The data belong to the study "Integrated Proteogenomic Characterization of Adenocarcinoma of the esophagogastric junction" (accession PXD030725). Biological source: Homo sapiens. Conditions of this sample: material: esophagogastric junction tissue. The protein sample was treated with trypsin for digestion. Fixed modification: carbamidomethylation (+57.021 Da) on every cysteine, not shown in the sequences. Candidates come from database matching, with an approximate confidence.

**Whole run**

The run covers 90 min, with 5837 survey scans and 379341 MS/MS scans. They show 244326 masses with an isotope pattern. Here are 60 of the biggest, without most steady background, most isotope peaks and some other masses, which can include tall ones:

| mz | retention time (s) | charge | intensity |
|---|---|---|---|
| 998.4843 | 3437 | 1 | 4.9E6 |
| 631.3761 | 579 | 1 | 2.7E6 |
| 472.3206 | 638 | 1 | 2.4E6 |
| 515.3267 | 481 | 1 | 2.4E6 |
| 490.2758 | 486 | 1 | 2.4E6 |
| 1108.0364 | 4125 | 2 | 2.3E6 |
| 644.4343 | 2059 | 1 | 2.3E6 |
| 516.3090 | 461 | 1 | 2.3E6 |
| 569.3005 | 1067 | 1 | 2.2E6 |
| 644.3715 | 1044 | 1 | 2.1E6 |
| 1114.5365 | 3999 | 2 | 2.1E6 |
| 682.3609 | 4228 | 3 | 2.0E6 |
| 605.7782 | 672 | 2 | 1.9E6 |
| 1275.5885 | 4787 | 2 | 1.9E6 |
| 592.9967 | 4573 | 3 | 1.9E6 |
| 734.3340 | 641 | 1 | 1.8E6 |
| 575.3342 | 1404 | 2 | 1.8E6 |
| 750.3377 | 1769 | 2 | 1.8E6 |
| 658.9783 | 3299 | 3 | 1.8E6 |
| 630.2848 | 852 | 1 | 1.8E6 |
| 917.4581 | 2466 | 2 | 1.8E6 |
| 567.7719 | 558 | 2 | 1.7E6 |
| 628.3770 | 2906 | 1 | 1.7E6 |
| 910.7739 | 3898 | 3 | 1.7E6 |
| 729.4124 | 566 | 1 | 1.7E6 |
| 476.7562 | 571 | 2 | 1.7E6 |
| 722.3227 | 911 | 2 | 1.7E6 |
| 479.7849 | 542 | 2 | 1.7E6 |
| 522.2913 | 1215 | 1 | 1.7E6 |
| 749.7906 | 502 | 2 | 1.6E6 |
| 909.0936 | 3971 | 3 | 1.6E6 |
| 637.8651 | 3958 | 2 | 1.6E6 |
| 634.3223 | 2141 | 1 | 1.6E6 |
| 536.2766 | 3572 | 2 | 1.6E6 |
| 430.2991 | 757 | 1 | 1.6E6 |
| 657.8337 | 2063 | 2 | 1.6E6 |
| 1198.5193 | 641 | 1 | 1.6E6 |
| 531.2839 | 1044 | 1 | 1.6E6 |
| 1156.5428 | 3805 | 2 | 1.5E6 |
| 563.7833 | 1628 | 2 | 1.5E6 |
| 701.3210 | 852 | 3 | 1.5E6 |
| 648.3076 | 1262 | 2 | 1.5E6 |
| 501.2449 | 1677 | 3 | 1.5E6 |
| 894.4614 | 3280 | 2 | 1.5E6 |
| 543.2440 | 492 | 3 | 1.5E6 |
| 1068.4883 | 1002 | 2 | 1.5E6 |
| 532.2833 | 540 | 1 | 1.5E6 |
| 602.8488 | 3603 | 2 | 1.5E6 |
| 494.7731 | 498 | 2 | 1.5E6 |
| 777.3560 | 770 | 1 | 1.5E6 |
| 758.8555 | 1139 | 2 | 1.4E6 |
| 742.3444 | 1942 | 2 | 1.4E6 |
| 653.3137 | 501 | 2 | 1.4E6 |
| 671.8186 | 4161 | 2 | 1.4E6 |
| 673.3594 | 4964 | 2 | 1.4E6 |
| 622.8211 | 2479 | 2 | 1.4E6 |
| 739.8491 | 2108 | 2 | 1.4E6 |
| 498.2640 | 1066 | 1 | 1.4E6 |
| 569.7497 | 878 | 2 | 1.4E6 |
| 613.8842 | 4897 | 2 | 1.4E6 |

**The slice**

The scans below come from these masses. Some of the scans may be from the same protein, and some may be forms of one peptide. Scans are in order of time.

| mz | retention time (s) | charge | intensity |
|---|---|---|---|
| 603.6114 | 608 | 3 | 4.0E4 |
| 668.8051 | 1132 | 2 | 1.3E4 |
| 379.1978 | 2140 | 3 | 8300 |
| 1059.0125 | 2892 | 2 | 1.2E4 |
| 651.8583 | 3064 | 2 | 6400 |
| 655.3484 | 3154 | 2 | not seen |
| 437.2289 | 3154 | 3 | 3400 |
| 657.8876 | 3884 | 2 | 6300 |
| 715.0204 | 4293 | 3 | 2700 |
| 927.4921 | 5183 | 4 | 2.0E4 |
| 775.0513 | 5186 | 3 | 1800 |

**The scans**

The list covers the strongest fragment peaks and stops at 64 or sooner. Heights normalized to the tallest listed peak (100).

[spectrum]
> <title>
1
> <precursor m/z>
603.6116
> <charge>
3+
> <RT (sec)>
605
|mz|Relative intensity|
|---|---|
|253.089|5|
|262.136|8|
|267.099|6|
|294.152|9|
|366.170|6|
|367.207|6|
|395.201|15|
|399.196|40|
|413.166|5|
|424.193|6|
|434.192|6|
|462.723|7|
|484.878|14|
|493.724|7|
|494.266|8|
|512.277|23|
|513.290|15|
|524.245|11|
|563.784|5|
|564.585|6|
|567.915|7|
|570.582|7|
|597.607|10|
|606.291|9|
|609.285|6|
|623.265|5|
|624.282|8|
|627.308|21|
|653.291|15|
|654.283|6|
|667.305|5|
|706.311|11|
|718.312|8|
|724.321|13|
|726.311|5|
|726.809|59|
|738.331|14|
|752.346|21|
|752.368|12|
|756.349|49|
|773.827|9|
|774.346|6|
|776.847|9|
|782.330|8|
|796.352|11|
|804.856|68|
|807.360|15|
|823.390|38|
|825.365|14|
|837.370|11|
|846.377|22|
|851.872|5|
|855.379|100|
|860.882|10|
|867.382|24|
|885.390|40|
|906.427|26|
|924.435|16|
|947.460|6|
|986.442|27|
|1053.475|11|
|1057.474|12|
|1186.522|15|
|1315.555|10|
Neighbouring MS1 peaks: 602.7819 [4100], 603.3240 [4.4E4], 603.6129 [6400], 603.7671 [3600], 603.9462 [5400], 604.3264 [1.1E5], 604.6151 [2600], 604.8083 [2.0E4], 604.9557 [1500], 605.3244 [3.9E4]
Fragment ions: 434.192: b7-H2O²⁺; 462.723: y8²⁺; 597.607: prec-H2O³⁺; 606.291: y11²⁺; 738.331: b6-H2O; 756.349: b6; 823.390: y14²⁺; 867.382: b7-H2O; 885.390: b7; 906.427: y8-H2O; 924.435: y8; 1053.475: y9
Assignment: YRFMGTEAYAESIDR, good
Source protein: Amino acid transporter heavy chain SLC3A1 (SLC3A1, Q07837)

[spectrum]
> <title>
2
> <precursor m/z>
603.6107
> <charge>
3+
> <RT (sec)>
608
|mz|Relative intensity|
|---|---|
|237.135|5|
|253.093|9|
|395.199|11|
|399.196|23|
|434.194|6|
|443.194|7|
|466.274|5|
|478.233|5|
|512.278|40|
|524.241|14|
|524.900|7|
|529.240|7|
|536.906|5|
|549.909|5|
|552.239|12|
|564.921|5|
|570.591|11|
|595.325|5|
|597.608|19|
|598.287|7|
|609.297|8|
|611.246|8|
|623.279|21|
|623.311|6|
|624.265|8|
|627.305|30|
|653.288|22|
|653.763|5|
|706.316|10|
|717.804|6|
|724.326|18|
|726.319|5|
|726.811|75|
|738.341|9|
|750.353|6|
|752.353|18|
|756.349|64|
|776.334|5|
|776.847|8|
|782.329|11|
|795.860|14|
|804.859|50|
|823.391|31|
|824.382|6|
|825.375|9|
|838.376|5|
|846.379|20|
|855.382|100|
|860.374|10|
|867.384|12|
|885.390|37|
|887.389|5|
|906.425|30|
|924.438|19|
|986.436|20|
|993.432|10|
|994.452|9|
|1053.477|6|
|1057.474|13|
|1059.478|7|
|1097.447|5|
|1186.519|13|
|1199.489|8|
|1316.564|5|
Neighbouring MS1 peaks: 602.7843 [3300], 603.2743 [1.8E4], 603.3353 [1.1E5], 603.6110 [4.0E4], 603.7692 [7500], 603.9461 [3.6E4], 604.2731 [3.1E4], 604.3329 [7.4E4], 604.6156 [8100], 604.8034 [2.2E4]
The same precursor as scan 1 and at about the same time. The peaks in common include scan 1's b6, b7, y8, y9 and y14²⁺.
Fragment ions: 434.194: b7-H2O²⁺; 443.194: b7²⁺; 597.608: prec-H2O³⁺; 598.287: b4; 738.341: b6-H2O; 756.349: b6; 823.391: y14²⁺; 867.384: b7-H2O; 885.390: b7; 906.425: y8-H2O; 924.438: y8; 1053.477: y9
Assignment: YRFMGTEAYAESIDR, good
Source protein: Amino acid transporter heavy chain SLC3A1 (SLC3A1, Q07837)

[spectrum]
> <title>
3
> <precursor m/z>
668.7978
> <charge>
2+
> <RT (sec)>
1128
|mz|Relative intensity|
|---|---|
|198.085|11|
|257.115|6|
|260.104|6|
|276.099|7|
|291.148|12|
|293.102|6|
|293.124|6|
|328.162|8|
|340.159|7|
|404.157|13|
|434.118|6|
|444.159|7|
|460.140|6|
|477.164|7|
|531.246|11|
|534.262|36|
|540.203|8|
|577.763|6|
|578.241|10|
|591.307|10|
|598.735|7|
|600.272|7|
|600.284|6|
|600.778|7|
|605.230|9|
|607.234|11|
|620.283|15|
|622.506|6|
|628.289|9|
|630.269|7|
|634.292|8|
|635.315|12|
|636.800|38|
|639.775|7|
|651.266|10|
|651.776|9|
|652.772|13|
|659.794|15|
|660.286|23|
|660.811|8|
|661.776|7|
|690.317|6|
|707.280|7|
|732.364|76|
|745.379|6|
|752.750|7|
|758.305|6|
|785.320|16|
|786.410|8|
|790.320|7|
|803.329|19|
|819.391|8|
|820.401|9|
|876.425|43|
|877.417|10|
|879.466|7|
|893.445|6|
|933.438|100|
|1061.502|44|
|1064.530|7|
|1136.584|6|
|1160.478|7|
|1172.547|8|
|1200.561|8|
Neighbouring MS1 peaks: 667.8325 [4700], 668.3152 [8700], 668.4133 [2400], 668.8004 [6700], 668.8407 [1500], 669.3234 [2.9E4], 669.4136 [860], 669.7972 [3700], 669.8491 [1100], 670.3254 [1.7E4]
Fragment ions: 276.099: b2; 340.159: b3-CH4SO; 404.157: b3; 444.159: b4-NH3; 531.246: y10²⁺; 534.262: y4; 605.230: b6; 635.315: y5; 636.800: prec-CH4SO²⁺; 659.794: prec-H2O²⁺; 660.286: prec-NH3²⁺; 732.364: y6; 785.320: b8-H2O; 803.329: b8; 819.391: y7; 876.425: y8; 933.438: y9; 1061.502: y10
Assignment: M[+15.9949]QQGGSPTPFDR, firm
Source protein: ATP-dependent 6-phosphofructokinase, muscle type (PFKM, P08237)

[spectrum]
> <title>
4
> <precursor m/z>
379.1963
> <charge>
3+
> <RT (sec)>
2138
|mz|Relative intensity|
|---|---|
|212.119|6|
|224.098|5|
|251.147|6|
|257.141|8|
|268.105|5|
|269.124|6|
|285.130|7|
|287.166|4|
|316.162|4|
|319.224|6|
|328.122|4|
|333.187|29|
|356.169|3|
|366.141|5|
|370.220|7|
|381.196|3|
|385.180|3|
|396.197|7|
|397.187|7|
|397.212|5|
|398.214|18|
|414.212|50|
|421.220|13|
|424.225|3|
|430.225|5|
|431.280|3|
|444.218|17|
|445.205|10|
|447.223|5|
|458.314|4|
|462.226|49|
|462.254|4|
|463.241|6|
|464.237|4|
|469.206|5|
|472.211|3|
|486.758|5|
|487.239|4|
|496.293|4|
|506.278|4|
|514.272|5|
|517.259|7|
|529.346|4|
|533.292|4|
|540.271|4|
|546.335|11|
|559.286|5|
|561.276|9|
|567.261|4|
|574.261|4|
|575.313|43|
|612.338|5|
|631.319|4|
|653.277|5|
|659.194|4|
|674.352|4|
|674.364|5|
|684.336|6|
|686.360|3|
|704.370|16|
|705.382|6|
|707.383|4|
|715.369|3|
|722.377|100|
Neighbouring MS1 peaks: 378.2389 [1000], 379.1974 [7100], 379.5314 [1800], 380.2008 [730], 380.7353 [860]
Fragment ions: 251.147: internal-LH; 316.162: y3-NH3; 333.187: y3; 396.197: b3-H2O; 398.214: internal-LHF; 414.212: b3; 421.220: y7-H2O²⁺; 430.225: y7²⁺; 444.218: y4-H2O; 445.205: y4-NH3; 447.223: internal-FLEG; 462.226: y4; 486.758: y8²⁺; 561.276: b4; 575.313: y5; 674.364: b5; 704.370: y6-H2O; 722.377: y6
Assignment: YLHFLEGTR, firm
Source protein: Alpha-N-acetylgalactosaminide alpha-2,6-sialyltransferase 1 (ST6GALNAC1, Q9NSC7)

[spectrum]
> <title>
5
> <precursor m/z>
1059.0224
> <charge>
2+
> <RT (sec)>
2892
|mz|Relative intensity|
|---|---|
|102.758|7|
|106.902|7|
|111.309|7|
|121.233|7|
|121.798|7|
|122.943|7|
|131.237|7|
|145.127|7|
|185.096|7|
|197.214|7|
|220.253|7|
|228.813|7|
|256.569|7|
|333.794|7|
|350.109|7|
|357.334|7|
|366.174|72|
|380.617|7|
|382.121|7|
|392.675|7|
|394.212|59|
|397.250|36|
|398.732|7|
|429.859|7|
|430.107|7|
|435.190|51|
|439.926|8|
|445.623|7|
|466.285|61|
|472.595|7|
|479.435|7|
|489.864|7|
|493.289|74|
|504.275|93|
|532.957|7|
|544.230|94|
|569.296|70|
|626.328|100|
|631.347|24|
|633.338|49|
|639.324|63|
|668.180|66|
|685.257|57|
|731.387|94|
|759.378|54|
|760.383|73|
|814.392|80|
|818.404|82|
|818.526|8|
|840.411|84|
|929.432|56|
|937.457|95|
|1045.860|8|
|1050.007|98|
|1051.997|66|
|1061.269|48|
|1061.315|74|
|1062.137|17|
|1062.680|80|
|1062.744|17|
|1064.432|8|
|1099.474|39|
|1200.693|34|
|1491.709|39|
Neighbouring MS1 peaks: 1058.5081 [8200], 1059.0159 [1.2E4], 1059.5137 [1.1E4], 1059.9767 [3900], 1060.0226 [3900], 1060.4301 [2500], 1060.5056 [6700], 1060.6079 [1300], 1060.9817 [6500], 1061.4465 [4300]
Fragment ions: 366.174: internal-VHE; 394.212: b3; 397.250: y3; 493.289: b4; 569.296: y5; 626.328: y6; 639.324: b11²⁺; 731.387: a6; 759.378: b6; 840.411: y8; 929.432: b17²⁺; 1050.007: prec-H2O²⁺; 1491.709: b13
Assignment: VFFVHEGYQGLVDGGDHIK, good
Source protein: ATP-dependent 6-phosphofructokinase, muscle type (PFKM, P08237)

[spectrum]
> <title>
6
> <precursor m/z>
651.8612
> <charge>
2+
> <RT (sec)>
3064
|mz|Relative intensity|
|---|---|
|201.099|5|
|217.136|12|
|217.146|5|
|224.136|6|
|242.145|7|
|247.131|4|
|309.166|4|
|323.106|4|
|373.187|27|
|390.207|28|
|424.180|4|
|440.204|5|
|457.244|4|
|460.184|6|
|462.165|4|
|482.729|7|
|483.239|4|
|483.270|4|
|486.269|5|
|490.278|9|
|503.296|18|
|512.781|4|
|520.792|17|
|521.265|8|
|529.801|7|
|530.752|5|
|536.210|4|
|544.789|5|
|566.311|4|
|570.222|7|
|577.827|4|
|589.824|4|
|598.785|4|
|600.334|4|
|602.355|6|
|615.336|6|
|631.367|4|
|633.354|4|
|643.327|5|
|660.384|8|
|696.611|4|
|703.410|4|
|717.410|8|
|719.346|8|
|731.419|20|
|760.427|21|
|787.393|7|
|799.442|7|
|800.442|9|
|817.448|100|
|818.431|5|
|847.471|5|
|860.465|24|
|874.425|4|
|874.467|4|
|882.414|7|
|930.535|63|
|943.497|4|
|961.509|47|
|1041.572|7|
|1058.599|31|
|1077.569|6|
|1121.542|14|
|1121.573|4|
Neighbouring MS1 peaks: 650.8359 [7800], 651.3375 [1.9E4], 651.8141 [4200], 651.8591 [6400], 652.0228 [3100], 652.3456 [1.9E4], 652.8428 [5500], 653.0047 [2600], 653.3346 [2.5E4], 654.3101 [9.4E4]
Fragment ions: 217.136: a2; 373.187: b3; 390.207: y4; 486.269: b4; 503.296: y5; 520.792: y11-H2O²⁺; 529.801: y11²⁺; 577.827: y12-NH3²⁺; 602.355: y6; 703.410: y7; 760.427: y8; 799.442: y9-H2O; 800.442: b8; 817.448: y9; 930.535: y10; 1041.572: y11-NH3; 1058.599: y11
Assignment: MLQLGGTVIGSAR, firm
Source protein: ATP-dependent 6-phosphofructokinase, muscle type (PFKM, P08237)

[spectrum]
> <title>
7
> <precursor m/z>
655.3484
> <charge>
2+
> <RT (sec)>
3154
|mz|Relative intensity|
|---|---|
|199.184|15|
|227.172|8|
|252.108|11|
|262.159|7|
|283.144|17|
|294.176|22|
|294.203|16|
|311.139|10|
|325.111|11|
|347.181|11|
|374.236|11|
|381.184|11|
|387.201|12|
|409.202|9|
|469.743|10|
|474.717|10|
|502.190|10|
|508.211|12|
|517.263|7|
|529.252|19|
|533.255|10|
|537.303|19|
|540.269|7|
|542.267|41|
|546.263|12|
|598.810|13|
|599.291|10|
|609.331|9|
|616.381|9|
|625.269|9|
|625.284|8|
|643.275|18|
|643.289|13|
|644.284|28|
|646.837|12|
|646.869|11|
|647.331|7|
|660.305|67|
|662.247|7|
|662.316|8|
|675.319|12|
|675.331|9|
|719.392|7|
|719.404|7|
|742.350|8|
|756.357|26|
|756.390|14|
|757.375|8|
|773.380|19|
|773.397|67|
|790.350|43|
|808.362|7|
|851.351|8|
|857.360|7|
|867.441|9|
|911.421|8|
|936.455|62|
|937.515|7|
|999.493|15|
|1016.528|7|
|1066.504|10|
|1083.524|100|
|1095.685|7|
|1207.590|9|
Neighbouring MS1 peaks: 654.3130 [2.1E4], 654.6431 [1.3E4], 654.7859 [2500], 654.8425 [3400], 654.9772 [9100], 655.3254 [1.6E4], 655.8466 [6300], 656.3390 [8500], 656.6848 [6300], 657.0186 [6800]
Fragment ions: 199.184: a2; 227.172: b2; 252.108: internal-NH; 283.144: internal-FY-CO; 294.176: y2; 311.139: internal-FY; 387.201: y6²⁺; 409.202: y3; 533.255: y8-H2O²⁺; 537.303: b4; 542.267: y8²⁺; 546.263: y4; 598.810: y9²⁺; 643.289: y5-NH3; 646.837: prec-NH3²⁺; 660.305: y5; 756.357: y6-NH3; 773.397: y6; 936.455: y7; 999.493: b8-NH3; 1016.528: b8; 1066.504: y8-NH3; 1083.524: y8
Assignment: LIFYINHDFK, firm
Source protein: Alpha-N-acetylgalactosaminide alpha-2,6-sialyltransferase 1 (ST6GALNAC1, Q9NSC7)

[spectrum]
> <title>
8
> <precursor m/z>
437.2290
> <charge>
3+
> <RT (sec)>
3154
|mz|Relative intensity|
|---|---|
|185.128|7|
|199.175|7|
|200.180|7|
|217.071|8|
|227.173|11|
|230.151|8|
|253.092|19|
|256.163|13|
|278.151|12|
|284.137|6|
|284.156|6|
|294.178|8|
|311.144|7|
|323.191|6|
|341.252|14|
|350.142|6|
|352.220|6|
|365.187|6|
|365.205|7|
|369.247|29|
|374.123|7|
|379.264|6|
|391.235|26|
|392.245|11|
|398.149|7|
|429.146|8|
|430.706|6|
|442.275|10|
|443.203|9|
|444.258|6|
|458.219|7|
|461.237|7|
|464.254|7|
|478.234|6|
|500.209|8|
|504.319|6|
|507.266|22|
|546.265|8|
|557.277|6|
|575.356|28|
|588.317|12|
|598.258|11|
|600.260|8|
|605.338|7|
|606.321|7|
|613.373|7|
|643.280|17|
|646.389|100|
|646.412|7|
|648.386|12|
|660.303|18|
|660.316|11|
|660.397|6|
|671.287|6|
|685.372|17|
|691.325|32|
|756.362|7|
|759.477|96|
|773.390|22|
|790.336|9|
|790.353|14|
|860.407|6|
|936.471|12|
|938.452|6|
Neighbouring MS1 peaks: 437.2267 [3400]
The same neutral mass as scan 7, in a different charge state and at about the same time. Shared peaks include that scan's b2, y2, y4, y5, y6 and y7.
Fragment ions: 227.173: b2; 294.178: y2; 546.265: y4; 643.280: y5-NH3; 660.316: y5; 756.362: y6-NH3; 773.390: y6; 936.471: y7
Assignment: LIFYINHDFK, good
Source protein: Alpha-N-acetylgalactosaminide alpha-2,6-sialyltransferase 1 (ST6GALNAC1, Q9NSC7)
Probable second peptide in the scan: ILAAIIMK [z=2] - 278.151: y2; 369.247: b4; 391.235: y3; 504.319: y4; 575.356: y5; 646.389: y6; 759.477: y7

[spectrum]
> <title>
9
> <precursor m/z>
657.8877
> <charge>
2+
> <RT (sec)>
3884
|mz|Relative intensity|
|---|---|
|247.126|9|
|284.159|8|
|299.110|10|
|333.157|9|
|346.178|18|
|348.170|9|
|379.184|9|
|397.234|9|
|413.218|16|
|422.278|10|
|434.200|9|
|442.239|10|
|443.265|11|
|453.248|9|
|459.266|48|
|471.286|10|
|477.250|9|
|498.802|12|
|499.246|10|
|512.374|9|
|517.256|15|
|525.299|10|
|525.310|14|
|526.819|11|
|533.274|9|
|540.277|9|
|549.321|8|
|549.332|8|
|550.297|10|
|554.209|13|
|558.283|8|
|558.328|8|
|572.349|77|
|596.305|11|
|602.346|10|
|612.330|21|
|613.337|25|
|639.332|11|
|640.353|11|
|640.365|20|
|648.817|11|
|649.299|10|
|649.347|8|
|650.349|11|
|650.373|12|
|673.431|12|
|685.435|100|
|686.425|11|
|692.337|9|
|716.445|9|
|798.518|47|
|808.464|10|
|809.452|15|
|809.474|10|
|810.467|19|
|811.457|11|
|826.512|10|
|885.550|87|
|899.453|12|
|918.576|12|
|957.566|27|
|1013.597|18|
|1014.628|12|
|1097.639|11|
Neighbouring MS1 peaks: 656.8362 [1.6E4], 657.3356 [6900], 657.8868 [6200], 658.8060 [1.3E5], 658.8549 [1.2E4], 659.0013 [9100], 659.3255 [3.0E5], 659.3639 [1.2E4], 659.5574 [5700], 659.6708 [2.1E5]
Fragment ions: 284.159: b3-H2O; 346.178: y3; 442.239: y4-NH3; 459.266: y4; 499.246: b5-H2O; 517.256: b5; 549.321: y10-NH3²⁺; 572.349: y5; 612.330: b6-H2O; 685.435: y6; 798.518: y7; 885.550: y8; 1013.597: y9; 1097.639: y10-NH3
Assignment: SLTQSLLILGNR, firm
Source protein: Alpha-N-acetylgalactosaminide alpha-2,6-sialyltransferase 1 (ST6GALNAC1, Q9NSC7)

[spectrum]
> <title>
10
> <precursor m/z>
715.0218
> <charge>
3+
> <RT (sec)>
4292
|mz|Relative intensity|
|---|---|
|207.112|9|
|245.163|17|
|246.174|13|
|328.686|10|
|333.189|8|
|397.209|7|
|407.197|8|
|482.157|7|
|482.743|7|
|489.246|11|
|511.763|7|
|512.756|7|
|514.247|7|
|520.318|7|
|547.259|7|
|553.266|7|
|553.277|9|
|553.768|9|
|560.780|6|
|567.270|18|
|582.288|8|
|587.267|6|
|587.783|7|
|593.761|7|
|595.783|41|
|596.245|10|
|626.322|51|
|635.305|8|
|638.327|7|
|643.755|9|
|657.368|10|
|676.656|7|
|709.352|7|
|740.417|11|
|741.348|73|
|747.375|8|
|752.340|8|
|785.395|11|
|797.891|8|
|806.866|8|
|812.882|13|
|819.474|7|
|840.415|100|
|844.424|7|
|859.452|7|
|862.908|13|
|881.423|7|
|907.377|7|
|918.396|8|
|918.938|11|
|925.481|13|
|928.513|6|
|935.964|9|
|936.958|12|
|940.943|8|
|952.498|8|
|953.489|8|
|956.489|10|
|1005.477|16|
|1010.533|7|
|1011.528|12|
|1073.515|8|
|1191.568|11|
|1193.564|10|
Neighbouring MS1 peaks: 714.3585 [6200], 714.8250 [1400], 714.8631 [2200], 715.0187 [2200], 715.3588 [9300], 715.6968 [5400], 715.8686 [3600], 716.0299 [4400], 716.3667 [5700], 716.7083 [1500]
Relative to scan 5, the neutral mass is about 26.01 Da heavier. Shared peaks include scan 5's y6 and y8. Moved by the same mass: that scan's b6 to 785.395.
Fragment ions: 245.163: a2; 328.686: b5²⁺; 560.780: y11-H2O²⁺; 567.270: b9²⁺; 587.267: b10-NH3²⁺; 595.783: b10²⁺; 626.322: y6; 709.352: prec-NH3³⁺; 741.348: y7; 785.395: b6; 812.882: y15²⁺; 840.415: y8; 935.964: y17²⁺; 953.489: y9; 1005.477: b8; 1010.533: y10
Assignment: [+26.0157]-VFFVHEGYQGLVDGGDHIK, fair
Source protein: ATP-dependent 6-phosphofructokinase, muscle type (PFKM, P08237), if the peptide is right

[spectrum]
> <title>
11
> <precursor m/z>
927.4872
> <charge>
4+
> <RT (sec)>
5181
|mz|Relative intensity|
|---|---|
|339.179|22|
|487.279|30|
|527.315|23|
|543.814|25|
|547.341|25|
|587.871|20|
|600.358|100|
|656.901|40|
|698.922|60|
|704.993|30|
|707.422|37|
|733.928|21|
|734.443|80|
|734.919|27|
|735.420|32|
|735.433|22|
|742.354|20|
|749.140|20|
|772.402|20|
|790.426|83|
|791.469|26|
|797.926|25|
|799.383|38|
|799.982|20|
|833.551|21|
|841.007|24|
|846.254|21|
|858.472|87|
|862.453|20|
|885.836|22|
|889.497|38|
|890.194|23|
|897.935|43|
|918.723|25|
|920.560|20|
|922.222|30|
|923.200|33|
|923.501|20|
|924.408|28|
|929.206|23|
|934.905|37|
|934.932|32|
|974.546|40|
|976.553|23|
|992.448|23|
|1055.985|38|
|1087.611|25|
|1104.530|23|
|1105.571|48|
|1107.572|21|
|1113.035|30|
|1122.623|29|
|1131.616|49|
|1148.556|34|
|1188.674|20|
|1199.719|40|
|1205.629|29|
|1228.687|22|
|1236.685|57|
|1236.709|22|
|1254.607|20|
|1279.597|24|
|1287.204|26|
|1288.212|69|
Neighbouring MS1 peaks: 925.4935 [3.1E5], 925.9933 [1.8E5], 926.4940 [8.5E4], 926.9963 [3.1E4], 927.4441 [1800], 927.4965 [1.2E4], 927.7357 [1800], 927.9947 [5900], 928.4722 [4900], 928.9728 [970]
Fragment ions: 487.279: b9²⁺; 543.814: b10²⁺; 600.358: b11²⁺; 656.901: b12²⁺; 707.422: b13²⁺; 733.928: b14-H2O²⁺; 772.402: b7-NH3; 934.905: y16²⁺; 1199.719: b11; 1254.607: y22²⁺; 1279.597: y11
Assignment: IYRPTTGALLLLTALQLCDQVSAYGFITEGHER, tentative
Source protein: Alpha-N-acetylgalactosaminide alpha-2,6-sialyltransferase 1 (ST6GALNAC1, Q9NSC7), if the peptide is right

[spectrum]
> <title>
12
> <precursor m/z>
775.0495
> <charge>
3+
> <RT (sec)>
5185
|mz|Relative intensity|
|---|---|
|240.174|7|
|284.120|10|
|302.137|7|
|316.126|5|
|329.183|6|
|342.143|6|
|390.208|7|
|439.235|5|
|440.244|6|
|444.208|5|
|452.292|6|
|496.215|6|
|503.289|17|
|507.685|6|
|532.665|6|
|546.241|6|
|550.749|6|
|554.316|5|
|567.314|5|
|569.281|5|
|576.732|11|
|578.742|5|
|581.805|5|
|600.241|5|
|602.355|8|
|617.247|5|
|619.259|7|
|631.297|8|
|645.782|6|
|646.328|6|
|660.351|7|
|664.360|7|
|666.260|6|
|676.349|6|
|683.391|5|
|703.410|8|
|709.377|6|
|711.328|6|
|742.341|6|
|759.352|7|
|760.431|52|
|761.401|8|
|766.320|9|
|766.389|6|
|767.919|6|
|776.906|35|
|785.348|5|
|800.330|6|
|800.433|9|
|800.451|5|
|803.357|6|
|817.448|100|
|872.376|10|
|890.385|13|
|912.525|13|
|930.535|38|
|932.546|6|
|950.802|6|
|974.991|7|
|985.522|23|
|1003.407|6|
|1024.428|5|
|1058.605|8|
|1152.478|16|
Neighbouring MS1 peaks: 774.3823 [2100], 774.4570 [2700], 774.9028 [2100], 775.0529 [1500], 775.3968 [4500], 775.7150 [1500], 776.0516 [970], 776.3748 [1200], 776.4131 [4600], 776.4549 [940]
Compared with scan 6, this peptide measures about 1020.42 Da heavier. Recurring here: scan 6's y4, y5, y6, y7, y8, y9, y10 and y11.
Fragment ions: 284.120: b3-H2O; 302.137: b3; 316.126: internal-WE; 329.183: internal-LGGT; 390.208: y4; 503.289: y5; 602.355: y6; 617.247: b5; 703.410: y7; 760.431: y8; 785.348: b7-H2O; 800.433: y9-NH3; 803.357: b7; 817.448: y9; 872.376: b8-H2O; 890.385: b8; 912.525: y10-H2O; 930.535: y10; 1003.407: b9-H2O; 1058.605: y11; 1152.478: b10
Assignment: EATWESVSMMLQLGGTVIGSAR, firm
Source protein: ATP-dependent 6-phosphofructokinase, muscle type (PFKM, P08237)

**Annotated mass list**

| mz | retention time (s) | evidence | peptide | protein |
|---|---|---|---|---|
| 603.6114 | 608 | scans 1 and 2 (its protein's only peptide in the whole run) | YRFMGTEAYAESIDR | SLC3A1 (rests on one peptide) |
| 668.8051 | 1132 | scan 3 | M[+15.9949]QQGGSPTPFDR | PFKM |
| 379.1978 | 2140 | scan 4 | YLHFLEGTR | ST6GALNAC1 |
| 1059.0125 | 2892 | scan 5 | VFFVHEGYQGLVDGGDHIK | PFKM |
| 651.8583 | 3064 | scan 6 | MLQLGGTVIGSAR | PFKM |
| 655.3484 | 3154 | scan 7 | LIFYINHDFK | ST6GALNAC1 |
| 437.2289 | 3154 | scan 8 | LIFYINHDFK | ST6GALNAC1 |
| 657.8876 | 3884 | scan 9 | SLTQSLLILGNR | ST6GALNAC1 |
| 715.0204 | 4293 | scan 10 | [+26.0157]-VFFVHEGYQGLVDGGDHIK (uncertain) | PFKM, if the peptide is right |
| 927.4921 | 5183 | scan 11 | IYRPTTGALLLLTALQLCDQVSAYGFITEGHER (uncertain) | ST6GALNAC1, if the peptide is right |
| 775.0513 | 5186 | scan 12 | EATWESVSMMLQLGGTVIGSAR | PFKM |

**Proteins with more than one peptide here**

- Scans 3, 5, 6 and 12: 4 peptides of ATP-dependent 6-phosphofructokinase, muscle type (PFKM, P08237). These scans cover residues 48-88 and 662-673 of its 780 residues. Scan 10 may belong here too.
- Scans 4, 7, 8 and 9: 3 peptides of Alpha-N-acetylgalactosaminide alpha-2,6-sialyltransferase 1 (ST6GALNAC1, Q9NSC7). These scans cover residues 417-428, 441-449 and 561-570 of its 600 residues. Scan 11 may belong here too.